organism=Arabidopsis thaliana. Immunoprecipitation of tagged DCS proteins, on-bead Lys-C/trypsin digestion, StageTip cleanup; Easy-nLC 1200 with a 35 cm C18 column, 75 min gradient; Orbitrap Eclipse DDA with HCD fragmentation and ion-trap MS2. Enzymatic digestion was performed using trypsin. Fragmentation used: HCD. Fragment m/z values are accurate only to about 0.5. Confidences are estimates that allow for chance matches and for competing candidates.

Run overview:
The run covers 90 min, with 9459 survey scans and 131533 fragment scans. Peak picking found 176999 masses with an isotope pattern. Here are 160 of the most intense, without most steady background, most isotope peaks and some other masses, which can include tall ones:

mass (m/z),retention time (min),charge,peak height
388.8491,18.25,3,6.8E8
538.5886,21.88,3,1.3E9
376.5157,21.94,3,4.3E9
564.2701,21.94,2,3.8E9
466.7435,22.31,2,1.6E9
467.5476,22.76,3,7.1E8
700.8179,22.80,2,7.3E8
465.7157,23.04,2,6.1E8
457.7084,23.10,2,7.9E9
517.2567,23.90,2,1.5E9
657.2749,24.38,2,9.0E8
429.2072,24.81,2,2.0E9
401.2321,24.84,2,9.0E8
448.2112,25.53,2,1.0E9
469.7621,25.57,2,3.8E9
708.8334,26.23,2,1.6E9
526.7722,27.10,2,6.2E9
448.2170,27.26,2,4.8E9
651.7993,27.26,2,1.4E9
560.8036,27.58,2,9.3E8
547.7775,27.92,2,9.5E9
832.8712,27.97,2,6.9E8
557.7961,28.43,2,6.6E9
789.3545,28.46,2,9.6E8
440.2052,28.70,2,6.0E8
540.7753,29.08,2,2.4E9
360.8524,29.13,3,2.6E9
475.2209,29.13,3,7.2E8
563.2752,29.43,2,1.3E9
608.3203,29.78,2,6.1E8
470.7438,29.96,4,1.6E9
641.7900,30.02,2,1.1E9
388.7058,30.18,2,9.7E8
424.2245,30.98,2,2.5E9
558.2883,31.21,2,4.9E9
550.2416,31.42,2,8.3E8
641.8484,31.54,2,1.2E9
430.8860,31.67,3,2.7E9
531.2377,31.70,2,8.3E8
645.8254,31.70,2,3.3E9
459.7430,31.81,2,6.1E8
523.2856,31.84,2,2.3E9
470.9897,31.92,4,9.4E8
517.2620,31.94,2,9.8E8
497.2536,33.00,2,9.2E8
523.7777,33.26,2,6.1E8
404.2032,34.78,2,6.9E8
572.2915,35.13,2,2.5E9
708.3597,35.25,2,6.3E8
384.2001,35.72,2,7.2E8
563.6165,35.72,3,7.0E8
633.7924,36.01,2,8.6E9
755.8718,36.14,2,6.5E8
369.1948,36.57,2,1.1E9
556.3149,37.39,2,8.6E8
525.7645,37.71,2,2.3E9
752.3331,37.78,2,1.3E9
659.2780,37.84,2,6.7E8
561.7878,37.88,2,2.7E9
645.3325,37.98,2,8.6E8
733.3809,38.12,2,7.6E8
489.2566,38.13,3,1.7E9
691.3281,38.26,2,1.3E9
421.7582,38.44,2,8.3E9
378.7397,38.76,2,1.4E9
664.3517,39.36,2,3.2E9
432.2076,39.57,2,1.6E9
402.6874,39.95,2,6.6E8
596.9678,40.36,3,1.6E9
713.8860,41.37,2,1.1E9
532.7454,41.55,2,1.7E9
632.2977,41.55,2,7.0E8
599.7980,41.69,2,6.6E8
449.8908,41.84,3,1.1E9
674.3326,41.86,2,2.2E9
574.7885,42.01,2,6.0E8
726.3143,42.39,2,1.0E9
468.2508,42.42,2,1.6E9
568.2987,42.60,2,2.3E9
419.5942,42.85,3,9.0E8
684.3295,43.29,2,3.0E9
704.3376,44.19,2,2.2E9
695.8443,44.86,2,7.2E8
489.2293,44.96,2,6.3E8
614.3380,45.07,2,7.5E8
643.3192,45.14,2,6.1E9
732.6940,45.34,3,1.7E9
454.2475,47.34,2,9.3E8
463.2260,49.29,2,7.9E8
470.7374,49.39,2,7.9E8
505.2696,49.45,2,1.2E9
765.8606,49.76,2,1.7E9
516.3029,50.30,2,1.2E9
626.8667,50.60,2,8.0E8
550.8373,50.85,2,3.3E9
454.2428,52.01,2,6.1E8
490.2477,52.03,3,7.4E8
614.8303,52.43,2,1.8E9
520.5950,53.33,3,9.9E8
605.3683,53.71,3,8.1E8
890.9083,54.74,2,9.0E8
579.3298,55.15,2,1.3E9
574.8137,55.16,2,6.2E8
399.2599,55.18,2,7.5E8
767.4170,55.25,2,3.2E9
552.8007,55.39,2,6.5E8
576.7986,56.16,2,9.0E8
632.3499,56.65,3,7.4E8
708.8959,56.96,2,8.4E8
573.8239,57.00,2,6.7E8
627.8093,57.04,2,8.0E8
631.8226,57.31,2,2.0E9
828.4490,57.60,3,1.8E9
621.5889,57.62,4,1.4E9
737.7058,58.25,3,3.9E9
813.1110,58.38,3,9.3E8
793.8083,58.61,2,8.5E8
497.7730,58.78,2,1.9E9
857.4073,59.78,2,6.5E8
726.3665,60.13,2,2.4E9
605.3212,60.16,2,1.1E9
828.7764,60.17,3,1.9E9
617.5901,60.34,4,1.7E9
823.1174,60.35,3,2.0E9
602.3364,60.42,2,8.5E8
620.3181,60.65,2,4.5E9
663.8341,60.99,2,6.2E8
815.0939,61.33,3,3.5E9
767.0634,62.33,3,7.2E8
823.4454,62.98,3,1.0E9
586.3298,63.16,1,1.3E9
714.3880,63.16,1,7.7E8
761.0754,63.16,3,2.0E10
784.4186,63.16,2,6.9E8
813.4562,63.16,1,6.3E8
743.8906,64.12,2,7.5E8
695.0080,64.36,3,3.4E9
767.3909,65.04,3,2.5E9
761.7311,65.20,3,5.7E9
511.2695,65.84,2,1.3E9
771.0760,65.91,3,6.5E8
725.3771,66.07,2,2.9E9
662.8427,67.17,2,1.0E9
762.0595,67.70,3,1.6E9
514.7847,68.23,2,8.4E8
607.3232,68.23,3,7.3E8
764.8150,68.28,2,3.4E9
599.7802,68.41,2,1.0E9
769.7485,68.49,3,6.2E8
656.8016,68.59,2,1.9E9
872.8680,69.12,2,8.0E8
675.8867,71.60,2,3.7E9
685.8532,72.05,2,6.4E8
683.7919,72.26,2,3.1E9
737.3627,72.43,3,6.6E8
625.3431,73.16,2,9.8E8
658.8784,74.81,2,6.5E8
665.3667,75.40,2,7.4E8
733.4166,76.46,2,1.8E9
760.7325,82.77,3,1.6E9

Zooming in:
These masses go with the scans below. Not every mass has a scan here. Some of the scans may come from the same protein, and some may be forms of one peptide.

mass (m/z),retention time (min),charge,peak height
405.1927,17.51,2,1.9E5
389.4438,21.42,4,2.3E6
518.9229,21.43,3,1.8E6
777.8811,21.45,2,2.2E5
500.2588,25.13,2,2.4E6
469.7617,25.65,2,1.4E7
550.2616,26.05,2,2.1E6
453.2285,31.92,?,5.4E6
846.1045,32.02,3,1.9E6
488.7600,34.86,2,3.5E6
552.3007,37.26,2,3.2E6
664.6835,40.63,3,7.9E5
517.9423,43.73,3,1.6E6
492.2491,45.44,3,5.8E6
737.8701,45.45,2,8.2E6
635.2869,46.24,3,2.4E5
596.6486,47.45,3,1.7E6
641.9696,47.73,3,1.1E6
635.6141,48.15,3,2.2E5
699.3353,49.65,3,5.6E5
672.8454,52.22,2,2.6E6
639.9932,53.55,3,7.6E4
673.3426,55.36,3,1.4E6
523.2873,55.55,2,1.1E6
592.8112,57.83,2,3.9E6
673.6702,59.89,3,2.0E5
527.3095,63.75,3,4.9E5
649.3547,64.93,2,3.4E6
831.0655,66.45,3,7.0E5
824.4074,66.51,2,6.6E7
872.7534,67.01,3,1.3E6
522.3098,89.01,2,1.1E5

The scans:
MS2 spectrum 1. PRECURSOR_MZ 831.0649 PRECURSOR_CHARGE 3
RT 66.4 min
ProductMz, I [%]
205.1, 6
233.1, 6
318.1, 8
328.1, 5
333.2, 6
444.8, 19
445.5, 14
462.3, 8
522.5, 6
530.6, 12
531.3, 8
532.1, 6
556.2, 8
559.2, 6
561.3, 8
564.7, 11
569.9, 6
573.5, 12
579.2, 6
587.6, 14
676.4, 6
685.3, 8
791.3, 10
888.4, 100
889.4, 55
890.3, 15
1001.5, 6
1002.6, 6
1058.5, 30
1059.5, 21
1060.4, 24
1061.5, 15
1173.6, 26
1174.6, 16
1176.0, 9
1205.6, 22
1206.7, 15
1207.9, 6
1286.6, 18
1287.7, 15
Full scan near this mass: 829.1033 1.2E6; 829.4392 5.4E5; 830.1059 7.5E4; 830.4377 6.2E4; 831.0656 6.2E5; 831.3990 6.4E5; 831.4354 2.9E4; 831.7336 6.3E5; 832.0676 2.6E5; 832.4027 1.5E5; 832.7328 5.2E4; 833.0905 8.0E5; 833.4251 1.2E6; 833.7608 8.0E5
Peak identities: 333.2 is y3; 462.3 is y4; 561.3 is y5; 676.4 is y6; 791.3 is y7; 888.4 is y8; 444.8 is y8(2+); 1001.5 is y9; 1058.5 is y10; 1205.6 is y11; 318.1 is b3; 1060.4 is b9; 530.6 is b9(2+); 1173.6 is b10; 587.6 is b10(2+); 1286.6 is b11; 889.4 is y8 iso1; 1059.5 is y10 iso1; 1061.5 is b9 iso1; 1174.6 is b10 iso1; 1206.7 is y11 iso1; 1287.7 is b11 iso1
Proposed peptides:
1) STEDVERNELLFGLPDDVEEGK (prob. 0.99)
Source protein: Uncharacterized protein T13M11.2 (T13M11.2, Q9SYA2)

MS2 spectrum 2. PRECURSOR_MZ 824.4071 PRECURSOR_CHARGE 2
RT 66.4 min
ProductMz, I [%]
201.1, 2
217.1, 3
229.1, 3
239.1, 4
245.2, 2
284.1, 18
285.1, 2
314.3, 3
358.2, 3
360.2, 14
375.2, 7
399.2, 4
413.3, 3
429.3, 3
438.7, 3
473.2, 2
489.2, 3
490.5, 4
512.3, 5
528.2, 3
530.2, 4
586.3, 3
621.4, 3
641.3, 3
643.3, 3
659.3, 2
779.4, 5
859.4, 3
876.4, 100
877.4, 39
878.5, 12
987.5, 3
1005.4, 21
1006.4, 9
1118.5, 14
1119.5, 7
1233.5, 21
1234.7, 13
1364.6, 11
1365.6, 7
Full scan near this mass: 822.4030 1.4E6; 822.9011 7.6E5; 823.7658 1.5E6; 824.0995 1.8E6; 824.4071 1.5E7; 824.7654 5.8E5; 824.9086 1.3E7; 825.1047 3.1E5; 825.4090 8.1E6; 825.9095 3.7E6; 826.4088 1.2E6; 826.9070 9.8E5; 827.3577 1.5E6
Peak identities: 375.2 is y3; 621.4 is y5; 779.4 is y7; 876.4 is y8; 438.7 is y8(2+); 1005.4 is y9; 1118.5 is y10; 1233.5 is y11; 1364.6 is y12; 284.1 is b3; 530.2 is b5; 643.3 is b6; 358.2 is y3-17; 473.2 is y4-17; 859.4 is y8-17; 987.5 is y9-18; 512.3 is b5-18; 877.4 is y8 iso1; 1006.4 is y9 iso1; 1119.5 is y10 iso1; 1234.7 is y11 iso1; 1365.6 is y12 iso1
Proposed peptides:
1) AVLMDLEPGTMDSLR (prob. 0.50)
2) AVLMDLEPGTMDSIR (prob. 0.50)
Source protein: Tubulin beta-4 chain (TUBB4, P24636) (or a close relative)

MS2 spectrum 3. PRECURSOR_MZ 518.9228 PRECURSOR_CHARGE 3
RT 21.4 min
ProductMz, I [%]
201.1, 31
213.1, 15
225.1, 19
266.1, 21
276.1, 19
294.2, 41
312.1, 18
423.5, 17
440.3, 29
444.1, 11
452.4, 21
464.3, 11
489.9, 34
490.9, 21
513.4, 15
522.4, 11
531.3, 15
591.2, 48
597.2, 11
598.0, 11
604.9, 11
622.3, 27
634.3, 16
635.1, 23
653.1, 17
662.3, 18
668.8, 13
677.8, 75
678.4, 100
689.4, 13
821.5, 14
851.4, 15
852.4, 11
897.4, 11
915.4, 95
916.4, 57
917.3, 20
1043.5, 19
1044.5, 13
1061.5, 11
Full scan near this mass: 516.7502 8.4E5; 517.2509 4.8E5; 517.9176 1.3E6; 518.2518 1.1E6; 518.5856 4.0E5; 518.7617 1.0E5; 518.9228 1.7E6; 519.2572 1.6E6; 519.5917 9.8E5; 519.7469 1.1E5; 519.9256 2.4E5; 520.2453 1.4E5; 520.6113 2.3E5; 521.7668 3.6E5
Peak identities: 294.2 is y2; 689.4 is y5; 915.4 is y7; 1043.5 is y8; 522.4 is y8(2+); 591.2 is y9(2+); 634.3 is y10(2+); 423.5 is y10(3+); 677.8 is y11(2+); 452.4 is y11(3+); 201.1 is b2; 276.1 is y2-18; 897.4 is y7-18; 668.8 is y11-18(2+); 312.1 is b6-17(2+) or b6-18(2+); 489.9 is y12(3+) or b9-17(2+); 622.3 is b6-18 or b11-18(2+); 916.4 is y7 iso1; 1044.5 is y8 iso1
Proposed peptides:
1) SLSSHKPEEHEFK (prob. 0.99)
Source protein: Hyperosmolality-gated Ca2+ permeable channel 3.1 (OSCA3.1, Q9C8G5)

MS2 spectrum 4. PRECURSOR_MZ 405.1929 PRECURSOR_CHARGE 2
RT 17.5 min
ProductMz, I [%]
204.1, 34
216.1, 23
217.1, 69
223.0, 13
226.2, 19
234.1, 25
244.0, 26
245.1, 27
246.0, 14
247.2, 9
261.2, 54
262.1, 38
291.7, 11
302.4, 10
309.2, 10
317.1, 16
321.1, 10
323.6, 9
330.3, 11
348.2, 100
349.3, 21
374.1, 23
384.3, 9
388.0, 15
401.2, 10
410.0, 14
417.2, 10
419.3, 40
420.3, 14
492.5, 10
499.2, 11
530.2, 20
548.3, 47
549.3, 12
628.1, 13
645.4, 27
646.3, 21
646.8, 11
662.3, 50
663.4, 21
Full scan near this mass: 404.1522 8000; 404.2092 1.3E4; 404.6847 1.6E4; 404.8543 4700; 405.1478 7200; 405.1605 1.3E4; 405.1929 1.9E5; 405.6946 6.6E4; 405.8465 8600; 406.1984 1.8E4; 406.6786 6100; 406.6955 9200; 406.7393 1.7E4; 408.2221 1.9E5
Peak identities: 204.1 is y2; 261.2 is y3; 348.2 is y4; 419.3 is y5; 548.3 is y6; 662.3 is y7; 401.2 is y5-18; 244.0 is b2-18; 245.1 is b2-17; 374.1 is b3-17; 234.1 is a2; 645.4 is b7-18 or y7-17; 420.3 is y5 iso1; 663.4 is y7 iso1
Proposed peptides:
1) FNEASGGK (prob. 0.99)
Source protein: Tubulin beta-4 chain (TUBB4, P24636) (or a close relative)

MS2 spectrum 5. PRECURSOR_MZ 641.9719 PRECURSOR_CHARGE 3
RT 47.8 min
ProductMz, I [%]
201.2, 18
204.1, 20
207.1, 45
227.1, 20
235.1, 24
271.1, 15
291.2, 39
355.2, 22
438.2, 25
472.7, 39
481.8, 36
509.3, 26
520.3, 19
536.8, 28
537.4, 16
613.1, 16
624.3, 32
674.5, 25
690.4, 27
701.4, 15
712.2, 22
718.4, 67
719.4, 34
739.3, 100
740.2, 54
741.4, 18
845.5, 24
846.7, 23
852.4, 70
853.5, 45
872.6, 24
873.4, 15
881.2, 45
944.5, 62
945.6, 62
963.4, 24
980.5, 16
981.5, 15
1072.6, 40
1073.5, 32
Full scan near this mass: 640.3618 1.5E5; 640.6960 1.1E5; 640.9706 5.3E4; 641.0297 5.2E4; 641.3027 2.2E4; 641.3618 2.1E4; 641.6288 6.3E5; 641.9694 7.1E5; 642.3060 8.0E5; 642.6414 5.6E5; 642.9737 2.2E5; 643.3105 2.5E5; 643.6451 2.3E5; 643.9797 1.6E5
Peak identities: 204.1 is y2; 291.2 is y3; 438.2 is y4; 509.3 is y5; 624.3 is y6; 739.3 is y7; 852.4 is y8; 980.5 is y9; 845.5 is y15(2+); 881.2 is y16(2+); 235.1 is b2; 520.3 is b4; 718.4 is b6; 944.5 is b8; 472.7 is b8(2+); 1072.6 is b9; 536.8 is b9(2+); 701.4 is b6-17; 207.1 is a2; 690.4 is a6; 719.4 is b6 iso1; 740.2 is y7 iso1; 853.5 is y8 iso1; 1073.5 is b9 iso1
Proposed peptides:
1) YAERPTPEQIDDAFSGK (prob. 0.99)
Source protein: Adenylate kinase 5, chloroplastic (At5g35170, Q8VYL1)

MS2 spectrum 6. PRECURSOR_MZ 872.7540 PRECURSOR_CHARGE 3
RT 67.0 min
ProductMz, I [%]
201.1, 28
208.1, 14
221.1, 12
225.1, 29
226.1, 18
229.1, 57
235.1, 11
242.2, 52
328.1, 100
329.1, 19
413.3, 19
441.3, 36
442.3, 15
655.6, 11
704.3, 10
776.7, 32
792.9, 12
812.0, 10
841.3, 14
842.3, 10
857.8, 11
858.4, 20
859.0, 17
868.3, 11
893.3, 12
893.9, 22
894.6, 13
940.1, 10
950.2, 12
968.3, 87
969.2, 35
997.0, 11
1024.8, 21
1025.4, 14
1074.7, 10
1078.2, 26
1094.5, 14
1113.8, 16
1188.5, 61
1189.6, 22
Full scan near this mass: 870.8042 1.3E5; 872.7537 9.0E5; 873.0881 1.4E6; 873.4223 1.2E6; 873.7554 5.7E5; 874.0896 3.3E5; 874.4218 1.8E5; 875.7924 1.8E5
Peak identities: 221.1 is y2; 868.3 is y8; 1094.5 is y10; 812.0 is y14(2+); 968.3 is y17(2+); 1188.5 is y21(2+); 242.2 is b2; 1025.4 is b18(2+); 225.1 is b2-17
Proposed peptides:
1) LQPMVLPQSEFDHPEKGDALYAM (prob. 0.90)
Source protein: Ferritin-3, chloroplastic (FER3, Q9LYN2)

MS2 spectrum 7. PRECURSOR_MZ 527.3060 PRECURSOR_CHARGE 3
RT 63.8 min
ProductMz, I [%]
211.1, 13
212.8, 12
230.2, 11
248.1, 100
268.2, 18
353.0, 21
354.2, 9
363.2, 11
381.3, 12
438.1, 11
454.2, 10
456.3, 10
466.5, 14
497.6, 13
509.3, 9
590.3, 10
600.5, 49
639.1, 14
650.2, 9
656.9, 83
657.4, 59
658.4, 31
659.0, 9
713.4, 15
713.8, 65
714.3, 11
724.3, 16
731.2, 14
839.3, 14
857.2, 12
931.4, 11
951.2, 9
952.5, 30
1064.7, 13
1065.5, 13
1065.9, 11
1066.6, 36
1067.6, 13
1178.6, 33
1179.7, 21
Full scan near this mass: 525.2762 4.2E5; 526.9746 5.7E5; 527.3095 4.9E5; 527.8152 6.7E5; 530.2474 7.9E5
Peak identities: 248.1 is y2; 363.2 is y3; 600.5 is y10(2+); 656.9 is y11(2+); 713.8 is y12(2+); 268.2 is b3; 381.3 is b4; 230.2 is y2-18
Proposed peptides:
1) GPLLLRPDEILDTK (prob. 0.90)
Source protein: Chloroplastic group IIA intron splicing facilitator CRS1, chloroplastic (At5g16180, Q9LF10)

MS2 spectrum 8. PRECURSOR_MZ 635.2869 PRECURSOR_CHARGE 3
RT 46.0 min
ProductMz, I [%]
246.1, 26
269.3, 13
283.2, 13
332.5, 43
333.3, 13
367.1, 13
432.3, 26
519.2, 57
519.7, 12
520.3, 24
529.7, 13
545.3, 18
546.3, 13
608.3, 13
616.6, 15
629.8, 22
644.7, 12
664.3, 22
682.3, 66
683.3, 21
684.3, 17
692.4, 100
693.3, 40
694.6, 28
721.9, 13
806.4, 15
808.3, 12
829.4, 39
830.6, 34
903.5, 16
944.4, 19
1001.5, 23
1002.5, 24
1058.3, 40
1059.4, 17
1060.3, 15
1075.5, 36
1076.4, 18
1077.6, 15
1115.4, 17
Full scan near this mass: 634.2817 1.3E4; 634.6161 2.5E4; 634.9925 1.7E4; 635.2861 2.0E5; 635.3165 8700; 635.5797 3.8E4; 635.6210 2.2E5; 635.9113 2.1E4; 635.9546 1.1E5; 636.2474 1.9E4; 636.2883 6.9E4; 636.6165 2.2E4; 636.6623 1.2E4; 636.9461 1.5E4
Peak identities: 246.1 is y2; 432.3 is y4; 519.2 is y5; 682.3 is y6; 829.4 is y7; 944.4 is y8; 1001.5 is y9; 1115.4 is y10; 545.3 is b5; 692.4 is b6; 903.5 is b8; 1075.5 is b10; 664.3 is y6-18 or a6; 683.3 is y6 iso1; 693.3 is b6 iso1; 1076.4 is b10 iso1
Proposed peptides:
1) SGDREFPNGDFYSGEVK (prob. 0.99)
Source protein: Phosphatidylinositol 4-phosphate 5-kinase 7 (PIP5K7, Q9SUI2)

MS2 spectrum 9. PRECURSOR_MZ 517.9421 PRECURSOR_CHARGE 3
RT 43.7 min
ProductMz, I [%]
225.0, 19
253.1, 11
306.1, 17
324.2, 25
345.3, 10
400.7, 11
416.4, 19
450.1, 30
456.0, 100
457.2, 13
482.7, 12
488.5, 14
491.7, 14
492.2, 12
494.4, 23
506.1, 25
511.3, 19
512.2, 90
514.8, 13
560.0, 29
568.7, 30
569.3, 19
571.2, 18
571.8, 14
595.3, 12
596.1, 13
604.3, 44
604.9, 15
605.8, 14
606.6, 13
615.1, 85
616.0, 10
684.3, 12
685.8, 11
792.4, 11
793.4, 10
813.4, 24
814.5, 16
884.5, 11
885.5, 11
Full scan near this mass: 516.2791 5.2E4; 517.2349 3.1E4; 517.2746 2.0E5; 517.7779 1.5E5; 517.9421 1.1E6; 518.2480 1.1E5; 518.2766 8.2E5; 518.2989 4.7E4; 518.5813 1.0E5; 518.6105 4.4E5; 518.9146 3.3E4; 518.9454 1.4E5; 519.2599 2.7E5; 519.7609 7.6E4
Peak identities: 345.3 is y3; 416.4 is y4; 400.7 is y7(2+); 514.8 is y9(2+); 571.2 is y10(2+); 615.1 is y11(2+); 456.0 is y12(3+); 324.2 is b3; 511.3 is b9(2+); 568.7 is b10(2+); 604.3 is b11(2+); 560.0 is b10-18(2+); 595.3 is b11-18(2+); 306.1 is b3-18 or y8(3+); 512.2 is parent-18(3+)
Proposed peptides:
1) ADHSILDRLDAPTK (prob. 0.99)
Source protein: Glutamate decarboxylase (AT9943_LOCUS11328, A0A7G2ER20)

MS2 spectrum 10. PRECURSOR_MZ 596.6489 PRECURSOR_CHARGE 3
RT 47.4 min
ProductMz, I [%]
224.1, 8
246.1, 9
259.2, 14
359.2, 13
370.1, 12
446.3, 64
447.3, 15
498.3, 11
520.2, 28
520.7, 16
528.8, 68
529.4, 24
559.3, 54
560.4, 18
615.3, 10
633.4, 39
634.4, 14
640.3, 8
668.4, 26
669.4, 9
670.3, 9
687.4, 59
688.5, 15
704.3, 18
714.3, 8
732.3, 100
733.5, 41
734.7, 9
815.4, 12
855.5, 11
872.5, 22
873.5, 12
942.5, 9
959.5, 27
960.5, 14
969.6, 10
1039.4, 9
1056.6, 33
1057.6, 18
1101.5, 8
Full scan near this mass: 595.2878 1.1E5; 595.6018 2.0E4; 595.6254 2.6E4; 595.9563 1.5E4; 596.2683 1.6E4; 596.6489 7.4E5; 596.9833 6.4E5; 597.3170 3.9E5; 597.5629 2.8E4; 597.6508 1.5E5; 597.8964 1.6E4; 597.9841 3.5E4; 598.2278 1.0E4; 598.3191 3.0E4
Peak identities: 246.1 is y2; 359.2 is y3; 446.3 is y4; 224.1 is y4(2+); 559.3 is y5; 687.4 is y6; 815.4 is y7; 872.5 is y8; 959.5 is y9; 1056.6 is y10; 528.8 is y10(2+); 520.2 is b4; 633.4 is b5; 732.3 is b6; 1101.5 is b10; 670.3 is y6-17; 855.5 is y8-17; 942.5 is y9-17; 714.3 is b6-18; 615.3 is b11(2+) or b5-18; 447.3 is y4 iso1; 560.4 is y5 iso1; 634.4 is b5 iso1; 688.5 is y6 iso1; 733.5 is b6 iso1; 873.5 is y8 iso1; 960.5 is y9 iso1; 1057.6 is y10 iso1
Proposed peptides:
1) KEM[+15.9949]DLVPSGQQLSLAR (prob. 0.99)
Source protein: Ferritin-3, chloroplastic (FER3, Q9LYN2)

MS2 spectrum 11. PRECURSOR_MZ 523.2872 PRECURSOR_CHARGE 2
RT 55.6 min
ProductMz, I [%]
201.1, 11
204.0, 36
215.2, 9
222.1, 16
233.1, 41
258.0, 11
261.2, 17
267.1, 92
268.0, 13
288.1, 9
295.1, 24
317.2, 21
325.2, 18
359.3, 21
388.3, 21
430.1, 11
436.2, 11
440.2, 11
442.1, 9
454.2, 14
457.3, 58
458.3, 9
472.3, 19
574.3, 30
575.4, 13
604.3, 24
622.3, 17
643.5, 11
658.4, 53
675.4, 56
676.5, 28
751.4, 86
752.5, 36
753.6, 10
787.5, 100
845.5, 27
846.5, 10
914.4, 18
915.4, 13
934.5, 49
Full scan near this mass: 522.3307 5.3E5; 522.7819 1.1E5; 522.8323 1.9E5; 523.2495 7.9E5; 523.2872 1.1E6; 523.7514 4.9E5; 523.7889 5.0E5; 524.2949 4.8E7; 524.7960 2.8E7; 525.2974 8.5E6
Peak identities: 204.0 is y2; 317.2 is y3; 388.3 is y4; 574.3 is y5; 675.4 is y6; 845.5 is y8; 201.1 is b2; 258.0 is b3; 472.3 is b5; 658.4 is b6; 454.2 is b5-18; 575.4 is y5 iso1; 676.5 is y6 iso1; 846.5 is y8 iso1
Proposed peptides:
1) EAGLTWAIGK (prob. 0.99)
Source protein: Aminomethyltransferase, mitochondrial (GDCST, O65396)

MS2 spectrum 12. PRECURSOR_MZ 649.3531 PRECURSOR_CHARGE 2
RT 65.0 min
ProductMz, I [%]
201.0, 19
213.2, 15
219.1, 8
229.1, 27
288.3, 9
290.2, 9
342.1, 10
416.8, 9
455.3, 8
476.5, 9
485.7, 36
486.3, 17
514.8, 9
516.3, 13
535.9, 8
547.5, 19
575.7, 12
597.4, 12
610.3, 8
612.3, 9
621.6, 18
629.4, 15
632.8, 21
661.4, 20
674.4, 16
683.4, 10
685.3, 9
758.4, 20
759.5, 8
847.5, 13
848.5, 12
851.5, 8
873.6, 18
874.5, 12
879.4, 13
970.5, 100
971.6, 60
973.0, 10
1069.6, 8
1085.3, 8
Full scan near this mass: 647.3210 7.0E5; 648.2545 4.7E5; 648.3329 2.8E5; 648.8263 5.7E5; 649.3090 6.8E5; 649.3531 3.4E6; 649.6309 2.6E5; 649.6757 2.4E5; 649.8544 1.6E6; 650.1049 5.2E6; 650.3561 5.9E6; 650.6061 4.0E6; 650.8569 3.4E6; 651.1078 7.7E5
Peak identities: 290.2 is y2; 516.3 is y4; 629.4 is y5; 758.4 is y6; 873.6 is y7; 970.5 is y8; 485.7 is y8(2+); 1069.6 is y9; 229.1 is b2; 201.0 is a2; 759.5 is y6 iso1; 874.5 is y7 iso1; 971.6 is y8 iso1
Proposed peptides:
1) LDVPDEILIDR (prob. 0.99)
Source protein: Adenylate kinase 5, chloroplastic (At5g35170, Q8VYL1)

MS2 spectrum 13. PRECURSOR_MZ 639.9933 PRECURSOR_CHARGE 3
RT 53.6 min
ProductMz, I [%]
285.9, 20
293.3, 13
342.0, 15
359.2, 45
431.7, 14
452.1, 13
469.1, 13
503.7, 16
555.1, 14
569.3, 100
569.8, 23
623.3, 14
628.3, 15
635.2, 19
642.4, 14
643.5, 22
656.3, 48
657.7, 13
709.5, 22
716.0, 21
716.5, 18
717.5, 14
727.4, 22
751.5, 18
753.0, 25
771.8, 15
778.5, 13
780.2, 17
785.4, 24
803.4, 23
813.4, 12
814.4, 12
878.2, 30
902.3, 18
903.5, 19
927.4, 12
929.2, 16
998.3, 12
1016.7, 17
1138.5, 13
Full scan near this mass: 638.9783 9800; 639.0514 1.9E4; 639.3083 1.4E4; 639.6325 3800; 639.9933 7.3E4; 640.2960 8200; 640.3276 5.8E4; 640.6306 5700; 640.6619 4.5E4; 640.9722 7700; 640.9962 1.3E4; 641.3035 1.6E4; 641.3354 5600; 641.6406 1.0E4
Peak identities: 359.2 is y3; 569.3 is y5; 656.3 is y6; 727.4 is y7; 814.4 is y8; 716.5 is b6; 803.4 is b7; 902.3 is b8; 780.2 is b15(2+); 342.0 is y3-17; 785.4 is b7-18
Proposed peptides:
1) SFRDPLSVSDSASPIPSR (prob. 0.99)
Source protein: hypothetical protein (AT9943_LOCUS23186, A0A7G2FN03)

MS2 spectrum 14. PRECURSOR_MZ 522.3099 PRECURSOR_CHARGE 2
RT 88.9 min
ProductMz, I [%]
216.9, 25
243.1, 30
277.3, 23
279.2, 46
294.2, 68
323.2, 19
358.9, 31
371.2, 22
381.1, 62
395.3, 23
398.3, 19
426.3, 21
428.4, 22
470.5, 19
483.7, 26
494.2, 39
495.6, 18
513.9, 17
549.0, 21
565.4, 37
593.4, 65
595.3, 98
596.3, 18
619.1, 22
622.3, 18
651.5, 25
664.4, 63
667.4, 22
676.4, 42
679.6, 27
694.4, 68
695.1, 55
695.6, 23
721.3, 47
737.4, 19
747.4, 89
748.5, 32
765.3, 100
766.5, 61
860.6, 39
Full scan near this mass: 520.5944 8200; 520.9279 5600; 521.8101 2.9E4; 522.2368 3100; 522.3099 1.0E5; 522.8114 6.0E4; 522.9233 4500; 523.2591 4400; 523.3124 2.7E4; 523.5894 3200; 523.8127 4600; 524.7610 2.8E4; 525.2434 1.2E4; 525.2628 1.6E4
Peak identities: 279.2 is y2; 748.5 is y7; 395.3 is b4; 595.3 is b6; 694.4 is b7; 765.3 is b8; 676.4 is b7-18; 747.4 is b8-18; 737.4 is a8; 596.3 is b6 iso1; 766.5 is b8 iso1
Proposed peptides:
1) TPPVSLVALF (prob. 0.99)
Source protein: hypothetical protein (AT9943_LOCUS23186, A0A7G2FN03)

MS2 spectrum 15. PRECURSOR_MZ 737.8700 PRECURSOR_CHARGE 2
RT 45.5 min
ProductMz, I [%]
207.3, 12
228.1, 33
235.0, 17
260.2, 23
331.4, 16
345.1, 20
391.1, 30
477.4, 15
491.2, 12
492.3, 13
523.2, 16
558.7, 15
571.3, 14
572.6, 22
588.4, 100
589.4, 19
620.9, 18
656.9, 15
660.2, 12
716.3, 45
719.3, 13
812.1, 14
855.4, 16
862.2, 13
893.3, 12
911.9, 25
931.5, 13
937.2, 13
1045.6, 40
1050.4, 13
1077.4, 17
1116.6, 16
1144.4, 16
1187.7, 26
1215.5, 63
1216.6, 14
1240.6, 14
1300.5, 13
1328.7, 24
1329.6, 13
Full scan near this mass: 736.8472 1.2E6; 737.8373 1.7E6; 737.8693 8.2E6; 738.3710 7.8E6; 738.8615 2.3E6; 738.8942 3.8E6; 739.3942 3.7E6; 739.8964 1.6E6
Peak identities: 260.2 is y2; 331.4 is y3; 1077.4 is y9; 1240.6 is y10; 620.9 is y10(2+); 235.0 is b2; 660.2 is b5; 931.5 is b7; 1045.6 is b8; 523.2 is b8(2+); 1144.4 is b9; 1215.5 is b10; 1328.7 is b11; 207.3 is a2; 1216.6 is b10 iso1; 1329.6 is b11 iso1
Proposed peptides:
1) YAYFDRDNVALK (prob. 0.99)
Source protein: Ferritin-3, chloroplastic (FER3, Q9LYN2)

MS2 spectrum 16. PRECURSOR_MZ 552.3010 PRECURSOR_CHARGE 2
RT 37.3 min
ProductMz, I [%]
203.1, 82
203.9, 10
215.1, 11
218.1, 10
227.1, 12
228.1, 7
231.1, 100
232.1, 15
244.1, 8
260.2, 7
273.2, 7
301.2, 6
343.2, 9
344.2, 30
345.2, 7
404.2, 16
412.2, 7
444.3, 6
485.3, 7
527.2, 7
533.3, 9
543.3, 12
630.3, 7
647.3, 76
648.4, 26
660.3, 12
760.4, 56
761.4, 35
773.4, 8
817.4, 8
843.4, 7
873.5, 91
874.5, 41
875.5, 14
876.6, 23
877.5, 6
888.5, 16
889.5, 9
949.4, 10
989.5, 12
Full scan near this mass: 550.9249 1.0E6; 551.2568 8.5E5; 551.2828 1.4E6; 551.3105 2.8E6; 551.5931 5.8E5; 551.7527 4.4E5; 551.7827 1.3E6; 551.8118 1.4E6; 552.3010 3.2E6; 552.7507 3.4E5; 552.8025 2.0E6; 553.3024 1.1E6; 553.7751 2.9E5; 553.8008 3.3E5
Peak identities: 218.1 is y2; 404.2 is y4; 533.3 is y5; 647.3 is y6; 760.4 is y7; 873.5 is y8; 231.1 is b2; 344.2 is b3; 630.3 is y6-17; 203.1 is a2; 648.4 is y6 iso1; 761.4 is y7 iso1; 874.5 is y8 iso1
Proposed peptides:
1) TELINESVAK (prob. 0.99)
Source protein: Hyperosmolality-gated Ca2+ permeable channel 3.1 (OSCA3.1, Q9C8G5)

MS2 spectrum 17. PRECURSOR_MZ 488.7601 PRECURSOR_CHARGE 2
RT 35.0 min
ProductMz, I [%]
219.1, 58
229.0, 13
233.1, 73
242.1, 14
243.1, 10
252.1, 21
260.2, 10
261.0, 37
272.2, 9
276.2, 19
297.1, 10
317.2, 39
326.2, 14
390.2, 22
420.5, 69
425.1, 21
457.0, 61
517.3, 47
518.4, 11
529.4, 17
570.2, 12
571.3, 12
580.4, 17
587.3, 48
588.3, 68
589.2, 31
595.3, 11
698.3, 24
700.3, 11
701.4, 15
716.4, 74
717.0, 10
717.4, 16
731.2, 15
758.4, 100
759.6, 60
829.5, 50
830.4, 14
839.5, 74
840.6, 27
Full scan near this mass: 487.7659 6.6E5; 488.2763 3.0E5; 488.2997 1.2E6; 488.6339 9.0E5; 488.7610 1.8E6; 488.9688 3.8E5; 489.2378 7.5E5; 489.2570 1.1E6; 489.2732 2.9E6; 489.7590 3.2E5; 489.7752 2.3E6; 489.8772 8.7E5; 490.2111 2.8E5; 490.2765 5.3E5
Peak identities: 260.2 is y2; 317.2 is y3; 517.3 is y5; 588.3 is y6; 701.4 is y7; 758.4 is y8; 829.5 is y9; 219.1 is b2; 276.2 is b3; 242.1 is y2-18; 518.4 is y5 iso1; 589.2 is y6 iso1; 759.6 is y8 iso1
Proposed peptides:
1) M[+15.9949]AGLAAEGLK (prob. 0.75)
2) EMQAKELK (prob. 0.20)
Source protein: hypothetical protein (AN1_LOCUS8576, A0A5S9X0A3), if the peptide is right

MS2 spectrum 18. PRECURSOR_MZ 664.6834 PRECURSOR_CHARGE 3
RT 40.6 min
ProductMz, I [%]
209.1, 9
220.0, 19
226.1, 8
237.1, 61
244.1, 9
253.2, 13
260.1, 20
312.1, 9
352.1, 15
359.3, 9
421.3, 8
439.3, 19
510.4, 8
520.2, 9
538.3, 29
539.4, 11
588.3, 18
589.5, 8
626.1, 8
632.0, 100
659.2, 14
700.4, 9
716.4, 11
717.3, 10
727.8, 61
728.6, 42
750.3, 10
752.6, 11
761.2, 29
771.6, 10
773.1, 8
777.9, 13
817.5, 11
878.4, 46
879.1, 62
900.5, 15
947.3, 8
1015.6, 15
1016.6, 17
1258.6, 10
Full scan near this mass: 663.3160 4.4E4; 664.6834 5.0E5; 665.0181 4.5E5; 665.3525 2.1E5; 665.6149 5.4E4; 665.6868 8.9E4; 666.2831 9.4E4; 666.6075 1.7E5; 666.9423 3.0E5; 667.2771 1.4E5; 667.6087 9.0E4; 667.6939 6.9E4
Peak identities: 260.1 is y2; 359.3 is y3; 700.4 is y6; 900.5 is y8; 1015.6 is y9; 1258.6 is y11; 727.8 is y13(2+); 777.9 is y14(2+); 878.4 is y16(2+); 947.3 is y17(2+); 632.0 is y17(3+); 237.1 is b2; 352.1 is b3; 439.3 is b4; 538.3 is b5; 761.2 is b14(2+); 817.5 is b15(2+); 421.3 is b4-18; 520.2 is b5-18; 716.4 is b7-18; 209.1 is a2; 510.4 is a5; 539.4 is b5 iso1
Proposed peptides:
1) VHDSVPVDKDEANNLVIK (prob. 0.99)
Source protein: Serine--tRNA ligase, cytoplasmic (At5g27470, Q39230)

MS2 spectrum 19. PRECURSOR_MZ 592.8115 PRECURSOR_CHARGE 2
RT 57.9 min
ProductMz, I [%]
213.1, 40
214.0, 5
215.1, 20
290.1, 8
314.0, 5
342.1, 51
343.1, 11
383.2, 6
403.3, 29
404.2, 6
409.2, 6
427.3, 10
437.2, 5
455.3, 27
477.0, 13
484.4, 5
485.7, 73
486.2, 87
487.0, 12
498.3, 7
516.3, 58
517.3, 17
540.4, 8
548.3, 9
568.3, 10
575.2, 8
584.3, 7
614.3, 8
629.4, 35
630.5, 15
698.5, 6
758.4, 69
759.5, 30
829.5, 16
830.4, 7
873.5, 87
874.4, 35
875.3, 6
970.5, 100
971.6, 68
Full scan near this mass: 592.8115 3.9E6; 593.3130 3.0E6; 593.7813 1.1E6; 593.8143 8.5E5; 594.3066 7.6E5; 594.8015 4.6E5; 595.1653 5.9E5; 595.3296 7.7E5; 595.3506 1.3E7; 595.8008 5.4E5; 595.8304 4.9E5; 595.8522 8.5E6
Compared with scan 12, this peptide measures about 113.08 Da lighter. The peaks in common include that scan's y2, y4, y5, y6, y7 and y8.
Peak identities: 290.1 is y2; 403.3 is y3; 516.3 is y4; 629.4 is y5; 758.4 is y6; 873.5 is y7; 437.2 is y7(2+); 970.5 is y8; 486.2 is y8(2+); 215.1 is b2; 427.3 is b4; 498.3 is y4-18; 477.0 is y8-18(2+); 409.2 is b4-18; 404.2 is y3 iso1; 517.3 is y4 iso1; 630.5 is y5 iso1; 759.5 is y6 iso1; 874.4 is y7 iso1; 971.6 is y8 iso1
Proposed peptides:
1) DVPDEILIDR (prob. 0.99)
Source protein: Adenylate kinase 5, chloroplastic (At5g35170, Q8VYL1)

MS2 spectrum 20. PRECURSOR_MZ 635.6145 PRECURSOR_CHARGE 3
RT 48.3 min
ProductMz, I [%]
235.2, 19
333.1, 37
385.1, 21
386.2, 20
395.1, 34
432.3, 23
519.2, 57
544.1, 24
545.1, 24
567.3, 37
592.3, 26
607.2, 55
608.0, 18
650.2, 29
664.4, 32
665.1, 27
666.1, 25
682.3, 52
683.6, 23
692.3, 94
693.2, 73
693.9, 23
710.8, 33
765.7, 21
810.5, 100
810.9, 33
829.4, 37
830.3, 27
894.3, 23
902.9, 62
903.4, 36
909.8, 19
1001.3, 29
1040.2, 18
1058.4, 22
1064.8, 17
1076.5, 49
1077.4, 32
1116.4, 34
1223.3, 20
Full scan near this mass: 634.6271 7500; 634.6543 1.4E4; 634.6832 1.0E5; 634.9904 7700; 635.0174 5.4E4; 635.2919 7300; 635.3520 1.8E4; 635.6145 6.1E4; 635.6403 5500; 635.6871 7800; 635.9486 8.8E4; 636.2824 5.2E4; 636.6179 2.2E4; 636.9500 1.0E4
Compared with scan 8, the neutral mass is about 0.98 Da heavier. Shared peaks include that scan's b5, b6, y4, y5, y6, y7 and y9.
Peak identities: 432.3 is y4; 519.2 is y5; 682.3 is y6; 829.4 is y7; 1001.3 is y9; 1116.4 is y10; 607.2 is y11(2+); 909.8 is y16(2+); 545.1 is b5; 692.3 is b6; 395.1 is b7(2+); 1076.5 is b10; 1223.3 is b11; 693.9 is b12(2+); 765.7 is b14(2+); 1058.4 is b10-18; 1077.4 is b10 iso1
Proposed peptides:
1) SGDREFPN[+0.9840]GDFYSGEVK (prob. 0.95)
Source protein: Phosphatidylinositol 4-phosphate 5-kinase 7 (PIP5K7, Q9SUI2)

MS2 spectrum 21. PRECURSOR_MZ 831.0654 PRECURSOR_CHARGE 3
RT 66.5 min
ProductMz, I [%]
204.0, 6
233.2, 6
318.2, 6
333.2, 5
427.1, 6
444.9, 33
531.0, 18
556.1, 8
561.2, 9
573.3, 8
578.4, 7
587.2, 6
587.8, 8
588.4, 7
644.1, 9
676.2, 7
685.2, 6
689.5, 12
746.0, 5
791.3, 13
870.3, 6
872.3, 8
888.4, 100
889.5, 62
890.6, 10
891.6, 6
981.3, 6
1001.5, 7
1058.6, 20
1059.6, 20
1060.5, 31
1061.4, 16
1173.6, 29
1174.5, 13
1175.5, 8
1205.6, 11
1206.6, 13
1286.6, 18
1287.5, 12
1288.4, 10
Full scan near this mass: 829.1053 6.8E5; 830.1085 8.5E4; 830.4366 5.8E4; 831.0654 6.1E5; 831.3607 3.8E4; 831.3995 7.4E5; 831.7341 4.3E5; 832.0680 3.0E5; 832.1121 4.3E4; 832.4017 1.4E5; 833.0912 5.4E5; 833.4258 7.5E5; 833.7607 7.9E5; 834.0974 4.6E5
The same precursor as scan 1 and at about the same time. The peaks in common include scan 1's y5, y6, y7, y8, y8(2+), y9, y10 and y11.
Peak identities: 204.0 is y2; 333.2 is y3; 561.2 is y5; 676.2 is y6; 791.3 is y7; 888.4 is y8; 444.9 is y8(2+); 1001.5 is y9; 1058.6 is y10; 1205.6 is y11; 318.2 is b3; 1060.5 is b9; 531.0 is b9(2+); 1173.6 is b10; 587.8 is b10(2+); 1286.6 is b11; 644.1 is b11(2+); 746.0 is b13(2+); 870.3 is y8-18; 889.5 is y8 iso1; 1061.4 is b9 iso1; 1174.5 is b10 iso1; 1287.5 is b11 iso1
Proposed peptides:
1) STEDVERNELLFGLPDDVEEGK (prob. 0.99)
Source protein: Uncharacterized protein T13M11.2 (T13M11.2, Q9SYA2)

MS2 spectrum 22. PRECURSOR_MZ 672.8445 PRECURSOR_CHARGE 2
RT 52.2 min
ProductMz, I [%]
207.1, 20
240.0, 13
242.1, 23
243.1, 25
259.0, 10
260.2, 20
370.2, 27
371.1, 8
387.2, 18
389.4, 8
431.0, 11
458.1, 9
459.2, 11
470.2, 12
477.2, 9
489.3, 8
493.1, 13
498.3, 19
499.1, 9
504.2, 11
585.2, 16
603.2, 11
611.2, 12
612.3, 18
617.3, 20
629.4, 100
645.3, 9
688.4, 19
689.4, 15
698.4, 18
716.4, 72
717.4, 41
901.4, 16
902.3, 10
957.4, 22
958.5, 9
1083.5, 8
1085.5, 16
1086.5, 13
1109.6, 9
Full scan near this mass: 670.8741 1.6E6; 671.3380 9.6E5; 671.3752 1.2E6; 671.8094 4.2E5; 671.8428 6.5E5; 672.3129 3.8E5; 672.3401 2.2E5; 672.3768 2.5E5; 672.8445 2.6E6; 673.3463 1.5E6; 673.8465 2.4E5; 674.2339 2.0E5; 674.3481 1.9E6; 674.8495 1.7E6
Peak identities: 260.2 is y2; 629.4 is y6; 504.2 is b4; 617.3 is b5; 716.4 is b6; 957.4 is b9; 1085.5 is b10; 242.1 is y2-18; 243.1 is y2-17; 370.2 is y3-18; 612.3 is y6-17; 698.4 is b6-18; 688.4 is a6; 717.4 is b6 iso1; 958.5 is b9 iso1; 1086.5 is b10 iso1
Proposed peptides:
1) KEMDLVPSGQQL (prob. 0.99)
Source protein: Ferritin-3, chloroplastic (FER3, Q9LYN2)

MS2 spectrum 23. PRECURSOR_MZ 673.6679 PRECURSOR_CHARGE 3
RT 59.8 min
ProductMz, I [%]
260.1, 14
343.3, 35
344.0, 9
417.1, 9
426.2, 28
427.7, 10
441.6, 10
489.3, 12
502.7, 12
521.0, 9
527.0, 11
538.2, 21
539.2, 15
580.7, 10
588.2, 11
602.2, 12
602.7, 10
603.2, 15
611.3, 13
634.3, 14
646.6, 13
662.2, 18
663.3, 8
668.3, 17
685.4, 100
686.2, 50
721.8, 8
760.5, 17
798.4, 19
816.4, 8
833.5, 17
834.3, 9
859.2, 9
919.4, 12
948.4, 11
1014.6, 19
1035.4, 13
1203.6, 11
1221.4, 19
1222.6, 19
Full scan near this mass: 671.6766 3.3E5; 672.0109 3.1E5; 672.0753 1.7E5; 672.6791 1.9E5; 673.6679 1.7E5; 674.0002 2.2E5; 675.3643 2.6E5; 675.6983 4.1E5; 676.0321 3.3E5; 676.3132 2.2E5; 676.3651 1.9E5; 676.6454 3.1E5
Peak identities: 260.1 is y2; 489.3 is y4; 588.2 is y5; 685.4 is y6; 343.3 is y6(2+); 798.4 is y7; 1014.6 is y9; 662.2 is b6; 833.5 is b8; 417.1 is b8(2+); 948.4 is b9; 1221.4 is b12; 611.3 is b12(2+); 816.4 is b8-17; 602.2 is b12-18(2+); 634.3 is a6; 663.3 is b6 iso1; 686.2 is y6 iso1; 834.3 is b8 iso1
Proposed peptides:
1) RPGGFFGNN[+0.9840]GSEIPVNDLK (prob. 0.85)
2) RPGGFFGN[+0.9840]NGSEIPVNDLK (prob. 0.05)
Source protein: Protein PIR (PIR, Q5S2C3)

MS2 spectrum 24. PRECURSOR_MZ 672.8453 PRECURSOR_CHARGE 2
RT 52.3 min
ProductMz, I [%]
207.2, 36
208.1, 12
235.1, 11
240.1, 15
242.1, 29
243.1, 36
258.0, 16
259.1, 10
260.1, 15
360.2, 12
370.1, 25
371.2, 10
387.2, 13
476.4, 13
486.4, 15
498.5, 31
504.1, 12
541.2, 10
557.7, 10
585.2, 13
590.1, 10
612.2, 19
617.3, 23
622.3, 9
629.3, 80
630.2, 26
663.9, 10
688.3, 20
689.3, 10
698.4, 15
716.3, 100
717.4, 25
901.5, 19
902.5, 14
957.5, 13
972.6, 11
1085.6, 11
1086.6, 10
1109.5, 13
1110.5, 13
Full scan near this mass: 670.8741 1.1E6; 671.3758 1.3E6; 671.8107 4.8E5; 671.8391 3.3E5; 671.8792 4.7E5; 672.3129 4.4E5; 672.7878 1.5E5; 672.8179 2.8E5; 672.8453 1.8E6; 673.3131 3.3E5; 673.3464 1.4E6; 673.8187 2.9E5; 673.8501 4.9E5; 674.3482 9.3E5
The same precursor as scan 22 and at about the same time. Shared peaks include that scan's b4, b5, b6, b9, b10, y2 and y6.
Peak identities: 260.1 is y2; 629.3 is y6; 258.0 is b2; 504.1 is b4; 617.3 is b5; 716.3 is b6; 957.5 is b9; 1085.6 is b10; 242.1 is y2-18; 243.1 is y2-17; 370.1 is y3-18; 612.2 is y6-17; 240.1 is b2-18; 688.3 is a6; 663.9 is parent-18(2+); 630.2 is y6 iso1; 717.4 is b6 iso1; 1086.6 is b10 iso1
Proposed peptides:
1) KEMDLVPSGQQL (prob. 0.99)
Source protein: Ferritin-3, chloroplastic (FER3, Q9LYN2)

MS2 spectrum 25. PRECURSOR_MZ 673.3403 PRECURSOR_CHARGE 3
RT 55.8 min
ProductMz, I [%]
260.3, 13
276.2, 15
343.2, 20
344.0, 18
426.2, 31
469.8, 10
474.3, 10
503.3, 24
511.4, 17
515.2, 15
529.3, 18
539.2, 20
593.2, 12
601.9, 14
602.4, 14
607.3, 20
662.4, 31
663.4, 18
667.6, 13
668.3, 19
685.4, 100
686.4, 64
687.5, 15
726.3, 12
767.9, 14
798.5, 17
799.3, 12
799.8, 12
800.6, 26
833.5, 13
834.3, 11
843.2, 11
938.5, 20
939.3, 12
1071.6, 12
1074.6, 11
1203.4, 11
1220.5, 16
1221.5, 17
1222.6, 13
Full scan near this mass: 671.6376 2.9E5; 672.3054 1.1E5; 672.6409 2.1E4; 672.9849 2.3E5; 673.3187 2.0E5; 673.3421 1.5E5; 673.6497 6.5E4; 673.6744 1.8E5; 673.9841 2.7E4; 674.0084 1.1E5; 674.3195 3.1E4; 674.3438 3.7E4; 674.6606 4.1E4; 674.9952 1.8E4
Relative to scan 23, this peptide measures about 0.98 Da lighter. The peaks in common include scan 23's b6, b8, y2, y6, y6(2+) and y7.
Peak identities: 260.3 is y2; 685.4 is y6; 343.2 is y6(2+); 798.5 is y7; 1071.6 is y10; 593.2 is y11(2+); 515.2 is b5; 662.4 is b6; 833.5 is b8; 474.3 is b9(2+); 1220.5 is b12; 601.9 is b12-18(2+)
Proposed peptides:
1) RPGGFFGNNGSEIPVNDLK (prob. 0.90)
Source protein: Protein PIR (PIR, Q5S2C3)

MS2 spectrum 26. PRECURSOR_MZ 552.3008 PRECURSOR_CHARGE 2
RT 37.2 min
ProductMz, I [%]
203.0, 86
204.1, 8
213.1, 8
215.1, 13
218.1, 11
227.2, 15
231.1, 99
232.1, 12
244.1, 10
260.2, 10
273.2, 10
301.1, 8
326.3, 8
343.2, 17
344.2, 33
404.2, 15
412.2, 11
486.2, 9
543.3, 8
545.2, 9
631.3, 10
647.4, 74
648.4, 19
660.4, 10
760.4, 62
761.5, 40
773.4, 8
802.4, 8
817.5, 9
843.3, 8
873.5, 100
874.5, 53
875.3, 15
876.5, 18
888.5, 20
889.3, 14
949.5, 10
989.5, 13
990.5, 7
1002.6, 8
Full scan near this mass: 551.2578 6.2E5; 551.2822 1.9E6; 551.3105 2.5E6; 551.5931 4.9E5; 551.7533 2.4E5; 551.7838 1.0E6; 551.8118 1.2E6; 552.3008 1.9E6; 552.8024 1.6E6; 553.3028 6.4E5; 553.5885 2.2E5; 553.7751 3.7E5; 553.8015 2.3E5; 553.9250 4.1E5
Same precursor as scan 16 and at about the same time. The peaks in common include that scan's b2, b3, y2, y4, y6, y7 and y8.
Peak identities: 218.1 is y2; 404.2 is y4; 647.4 is y6; 760.4 is y7; 873.5 is y8; 1002.6 is y9; 231.1 is b2; 344.2 is b3; 213.1 is b2-18; 326.3 is b3-18; 203.0 is a2; 648.4 is y6 iso1; 761.5 is y7 iso1; 874.5 is y8 iso1
Proposed peptides:
1) TELINESVAK (prob. 0.99)
Source protein: Hyperosmolality-gated Ca2+ permeable channel 3.1 (OSCA3.1, Q9C8G5)

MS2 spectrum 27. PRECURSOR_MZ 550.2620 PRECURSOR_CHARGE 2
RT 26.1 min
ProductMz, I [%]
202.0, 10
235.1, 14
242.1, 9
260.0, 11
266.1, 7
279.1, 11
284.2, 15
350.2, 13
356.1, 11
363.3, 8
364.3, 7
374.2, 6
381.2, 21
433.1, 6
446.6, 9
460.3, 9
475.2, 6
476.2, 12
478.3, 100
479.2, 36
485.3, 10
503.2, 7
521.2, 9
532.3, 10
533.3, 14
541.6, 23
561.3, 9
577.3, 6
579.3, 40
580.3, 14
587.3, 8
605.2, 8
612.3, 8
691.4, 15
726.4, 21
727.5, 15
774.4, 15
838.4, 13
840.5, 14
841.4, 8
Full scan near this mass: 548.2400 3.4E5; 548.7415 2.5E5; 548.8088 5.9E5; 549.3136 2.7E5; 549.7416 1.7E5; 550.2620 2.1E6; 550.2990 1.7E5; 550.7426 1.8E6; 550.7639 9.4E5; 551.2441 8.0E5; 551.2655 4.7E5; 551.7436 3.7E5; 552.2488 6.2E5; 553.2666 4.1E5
Peak identities: 284.2 is y2; 381.2 is y3; 478.3 is y4; 579.3 is y5; 726.4 is y6; 840.5 is y7; 260.0 is b3; 374.2 is b4; 521.2 is b5; 266.1 is y2-18; 363.3 is y3-18; 460.3 is y4-18; 561.3 is y5-18; 242.1 is b3-18; 356.1 is b4-18; 503.2 is b5-18; 605.2 is b6-17; 541.6 is parent-18(2+); 479.2 is y4 iso1; 580.3 is y5 iso1; 841.4 is y7 iso1
Proposed peptides:
1) DGSNFTPPHK (prob. 0.99)
Source protein: Phosphatidylinositol 4-phosphate 5-kinase 7 (PIP5K7, Q9SUI2)

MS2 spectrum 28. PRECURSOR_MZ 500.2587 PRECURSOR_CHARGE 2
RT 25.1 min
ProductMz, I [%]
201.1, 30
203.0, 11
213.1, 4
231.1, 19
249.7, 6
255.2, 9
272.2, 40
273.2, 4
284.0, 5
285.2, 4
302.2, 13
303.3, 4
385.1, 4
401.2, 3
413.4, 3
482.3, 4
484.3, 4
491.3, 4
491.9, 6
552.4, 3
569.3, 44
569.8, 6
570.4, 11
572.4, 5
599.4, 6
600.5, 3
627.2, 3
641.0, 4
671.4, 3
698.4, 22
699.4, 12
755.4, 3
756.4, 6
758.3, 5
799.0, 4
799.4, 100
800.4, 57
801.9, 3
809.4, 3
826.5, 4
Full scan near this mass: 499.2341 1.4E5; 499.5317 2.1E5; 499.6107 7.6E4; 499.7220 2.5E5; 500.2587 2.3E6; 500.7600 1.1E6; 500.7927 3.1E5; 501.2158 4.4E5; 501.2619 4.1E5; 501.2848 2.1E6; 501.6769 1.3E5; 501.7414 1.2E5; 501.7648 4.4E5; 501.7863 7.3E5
Peak identities: 272.2 is y2; 401.2 is y3; 249.7 is y4(2+); 569.3 is y5; 698.4 is y6; 799.4 is y7; 201.1 is b2; 302.2 is b3; 599.4 is b6; 255.2 is y2-17; 484.3 is b5-18; 491.3 is parent-18(2+); 699.4 is y6 iso1; 800.4 is y7 iso1
Proposed peptides:
1) TVTEAPEPR (prob. 0.99)
Source protein: Hyperosmolality-gated Ca2+ permeable channel 3.1 (OSCA3.1, Q9C8G5)

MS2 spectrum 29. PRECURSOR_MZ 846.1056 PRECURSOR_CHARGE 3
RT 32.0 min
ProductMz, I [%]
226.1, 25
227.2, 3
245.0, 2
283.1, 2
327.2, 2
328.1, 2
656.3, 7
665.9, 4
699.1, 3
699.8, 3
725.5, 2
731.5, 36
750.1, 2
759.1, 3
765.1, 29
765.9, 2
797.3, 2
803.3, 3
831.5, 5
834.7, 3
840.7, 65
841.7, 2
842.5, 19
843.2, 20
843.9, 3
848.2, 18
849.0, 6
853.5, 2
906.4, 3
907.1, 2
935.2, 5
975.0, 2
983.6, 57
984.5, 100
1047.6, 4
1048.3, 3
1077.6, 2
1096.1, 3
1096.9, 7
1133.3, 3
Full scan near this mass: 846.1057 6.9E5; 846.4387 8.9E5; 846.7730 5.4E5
Peak identities: 1077.6 is y13; 665.9 is y15(2+); 842.5 is y19(2+); 906.4 is y20(2+); 935.2 is y21(2+); 983.6 is y22(2+); 1047.6 is y23(2+); 1096.1 is y24(2+); 731.5 is y24(3+); 803.3 is y26(3+); 853.5 is b8; 843.2 is b17(2+); 1133.3 is b25(2+); 765.1 is y25(3+) or y17(2+)
Proposed peptides:
1) EDTPKPGQPGQAPRPAGPGAAAAAAPR (prob. 0.90)
Source protein: Small ribosomal subunit protein eS26z (RPS26B, Q8LPJ7)

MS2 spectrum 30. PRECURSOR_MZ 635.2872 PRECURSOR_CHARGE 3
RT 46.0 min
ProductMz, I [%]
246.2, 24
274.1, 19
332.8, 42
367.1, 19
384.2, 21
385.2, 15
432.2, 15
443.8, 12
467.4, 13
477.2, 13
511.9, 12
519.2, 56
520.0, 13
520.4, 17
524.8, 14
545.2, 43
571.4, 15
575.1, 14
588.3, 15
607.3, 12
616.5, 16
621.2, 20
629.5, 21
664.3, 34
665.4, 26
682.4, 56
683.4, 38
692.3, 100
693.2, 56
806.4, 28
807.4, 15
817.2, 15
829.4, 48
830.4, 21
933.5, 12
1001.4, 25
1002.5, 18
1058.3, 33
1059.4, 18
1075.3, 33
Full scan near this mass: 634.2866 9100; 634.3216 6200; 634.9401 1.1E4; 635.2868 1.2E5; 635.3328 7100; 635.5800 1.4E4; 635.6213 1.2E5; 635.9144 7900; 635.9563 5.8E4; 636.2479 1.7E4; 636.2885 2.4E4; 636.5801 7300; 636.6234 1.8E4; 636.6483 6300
The same precursor as scan 8 and at about the same time. The peaks in common include that scan's b6, b10, y2, y4, y5, y6, y7 and y9.
Peak identities: 246.2 is y2; 432.2 is y4; 519.2 is y5; 682.4 is y6; 829.4 is y7; 1001.4 is y9; 545.2 is b5; 692.3 is b6; 1075.3 is b10; 664.3 is y6-18 or a6; 629.5 is parent-18(3+); 830.4 is y7 iso1; 1002.5 is y9 iso1
Proposed peptides:
1) SGDREFPNGDFYSGEVK (prob. 0.99)
Source protein: Phosphatidylinositol 4-phosphate 5-kinase 7 (PIP5K7, Q9SUI2)

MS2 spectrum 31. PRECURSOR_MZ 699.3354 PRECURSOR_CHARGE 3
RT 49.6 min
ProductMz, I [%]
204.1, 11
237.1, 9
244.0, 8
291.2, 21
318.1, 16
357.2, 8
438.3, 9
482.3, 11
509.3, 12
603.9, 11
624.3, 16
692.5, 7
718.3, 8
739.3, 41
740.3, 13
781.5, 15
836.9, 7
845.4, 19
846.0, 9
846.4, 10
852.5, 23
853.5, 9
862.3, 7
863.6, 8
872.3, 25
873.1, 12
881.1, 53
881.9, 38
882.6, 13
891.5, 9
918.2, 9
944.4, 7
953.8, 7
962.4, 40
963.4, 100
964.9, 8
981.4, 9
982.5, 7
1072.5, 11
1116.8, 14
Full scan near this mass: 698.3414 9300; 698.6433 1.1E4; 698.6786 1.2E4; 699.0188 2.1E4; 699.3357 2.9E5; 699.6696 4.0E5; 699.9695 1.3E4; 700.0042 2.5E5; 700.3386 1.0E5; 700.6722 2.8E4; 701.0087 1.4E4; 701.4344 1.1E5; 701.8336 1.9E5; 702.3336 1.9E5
Against scan 5, this peptide measures about 172.09 Da heavier. Recurring here: that scan's y3, y4, y5, y6, y7, y8, y15(2+) and y16(2+). Shifted by that mass: scan 5's b4 to 692.5 (b6 here).
Peak identities: 204.1 is y2; 291.2 is y3; 438.3 is y4; 509.3 is y5; 624.3 is y6; 739.3 is y7; 852.5 is y8; 603.9 is y11(2+); 845.4 is y15(2+); 881.1 is y16(2+); 962.4 is y17(2+); 692.5 is b6; 318.1 is b3-18; 740.3 is y7 iso1; 853.5 is y8 iso1
Proposed peptides:
1) ATYAERPTPEQIDDAFSGK (prob. 0.99)
Source protein: Adenylate kinase 5, chloroplastic (At5g35170, Q8VYL1)

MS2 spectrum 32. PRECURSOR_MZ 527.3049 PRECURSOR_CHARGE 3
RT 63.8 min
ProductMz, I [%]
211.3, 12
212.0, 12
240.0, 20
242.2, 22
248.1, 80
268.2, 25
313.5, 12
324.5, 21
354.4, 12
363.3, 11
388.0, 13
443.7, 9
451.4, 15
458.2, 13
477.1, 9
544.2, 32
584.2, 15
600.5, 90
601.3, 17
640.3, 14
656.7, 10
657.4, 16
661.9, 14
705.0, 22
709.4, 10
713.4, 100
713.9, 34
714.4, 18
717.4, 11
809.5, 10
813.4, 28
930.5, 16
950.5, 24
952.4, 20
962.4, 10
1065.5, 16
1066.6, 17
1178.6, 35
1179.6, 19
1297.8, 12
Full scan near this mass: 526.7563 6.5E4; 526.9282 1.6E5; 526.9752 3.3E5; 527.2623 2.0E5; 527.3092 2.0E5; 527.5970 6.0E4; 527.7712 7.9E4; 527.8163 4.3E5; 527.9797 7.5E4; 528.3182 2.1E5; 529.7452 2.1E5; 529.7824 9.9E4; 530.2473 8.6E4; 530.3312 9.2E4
Same precursor as scan 7 and at about the same time. Shared peaks include scan 7's b3, y2, y10(2+), y11(2+) and y12(2+).
Peak identities: 248.1 is y2; 930.5 is y8; 544.2 is y9(2+); 600.5 is y10(2+); 656.7 is y11(2+); 713.4 is y12(2+); 268.2 is b3; 717.4 is b13(2+); 458.2 is y4-18; 240.0 is a3; 363.3 is y3 or b4-18
Proposed peptides:
1) GPLLLRPDEILDTK (prob. 0.99)
Source protein: Chloroplastic group IIA intron splicing facilitator CRS1, chloroplastic (At5g16180, Q9LF10)

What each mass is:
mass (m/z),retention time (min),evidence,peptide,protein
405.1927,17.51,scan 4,FNEASGGK,TUBB4 (or a close relative)
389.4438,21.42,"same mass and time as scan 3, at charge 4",SLSSHKPEEHEFK,OSCA3.1
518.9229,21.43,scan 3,SLSSHKPEEHEFK,OSCA3.1
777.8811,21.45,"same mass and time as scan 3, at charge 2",SLSSHKPEEHEFK,OSCA3.1
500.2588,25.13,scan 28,TVTEAPEPR,OSCA3.1
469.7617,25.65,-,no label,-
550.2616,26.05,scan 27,DGSNFTPPHK,PIP5K7
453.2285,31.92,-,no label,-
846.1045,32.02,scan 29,EDTPKPGQPGQAPRPAGPGAAAAAAPR,RPS26B
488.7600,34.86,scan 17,M[+15.9949]AGLAAEGLK (uncertain),"hypothetical protein (A0A5S9X0A3), if the peptide is right"
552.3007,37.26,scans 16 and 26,TELINESVAK,OSCA3.1
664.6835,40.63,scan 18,VHDSVPVDKDEANNLVIK,At5g27470
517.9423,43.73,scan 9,ADHSILDRLDAPTK,Glutamate decarboxylase (A0A7G2ER20)
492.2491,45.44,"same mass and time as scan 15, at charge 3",YAYFDRDNVALK,FER3
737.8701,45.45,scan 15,YAYFDRDNVALK,FER3
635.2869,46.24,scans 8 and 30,SGDREFPNGDFYSGEVK,PIP5K7
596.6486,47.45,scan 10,KEM[+15.9949]DLVPSGQQLSLAR,FER3
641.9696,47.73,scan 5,YAERPTPEQIDDAFSGK,At5g35170
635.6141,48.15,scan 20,SGDREFPN[+0.9840]GDFYSGEVK,PIP5K7
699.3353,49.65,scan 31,ATYAERPTPEQIDDAFSGK,At5g35170
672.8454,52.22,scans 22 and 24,KEMDLVPSGQQL,FER3
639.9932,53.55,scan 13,SFRDPLSVSDSASPIPSR,hypothetical protein (A0A7G2FN03)
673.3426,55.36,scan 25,RPGGFFGNNGSEIPVNDLK,PIR
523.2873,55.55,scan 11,EAGLTWAIGK,GDCST
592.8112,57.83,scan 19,DVPDEILIDR,At5g35170
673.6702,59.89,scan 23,RPGGFFGNN[+0.9840]GSEIPVNDLK (site uncertain),PIR
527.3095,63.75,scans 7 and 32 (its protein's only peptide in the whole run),GPLLLRPDEILDTK,At5g16180 (rests on one peptide)
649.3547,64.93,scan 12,LDVPDEILIDR,At5g35170
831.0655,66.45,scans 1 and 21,STEDVERNELLFGLPDDVEEGK,T13M11.2
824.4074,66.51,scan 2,AVLMDLEPGTMDSLR (I or L uncertain),TUBB4 (or a close relative)
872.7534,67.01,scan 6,LQPMVLPQSEFDHPEKGDALYAM,FER3
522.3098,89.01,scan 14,TPPVSLVALF,hypothetical protein (A0A7G2FN03)

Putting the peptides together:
- Scans 2 and 4: 2 peptides of Tubulin beta-4 chain (TUBB4, P24636). These scans cover residues 51-58 and 63-77 of its 444 residues. Each could also come from a close relative.
- Scans 3, 16, 26 and 28: 3 peptides of Hyperosmolality-gated Ca2+ permeable channel 3.1 (OSCA3.1, Q9C8G5). These scans cover residues 285-294, 337-345 and 697-709 of its 724 residues.
- Scans 5, 12, 19 and 31: 4 peptides of Adenylate kinase 5, chloroplastic (At5g35170, Q8VYL1). These scans cover residues 189-199 and 550-568 of its 588 residues.
- Scans 6, 10, 15, 22 and 24: 4 peptides of Ferritin-3, chloroplastic (FER3, Q9LYN2). These scans cover residues 73-88, 117-128 and 161-183 of its 259 residues.
- Scans 8, 20, 27 and 30: 2 peptides of Phosphatidylinositol 4-phosphate 5-kinase 7 (PIP5K7, Q9SUI2). These scans cover residues 5-21 and 376-385 of its 754 residues.
- Scans 13 and 14: 2 peptides of hypothetical protein (AT9943_LOCUS23186, A0A7G2FN03). These scans cover residues 10-19 and 65-82 of its 1602 residues.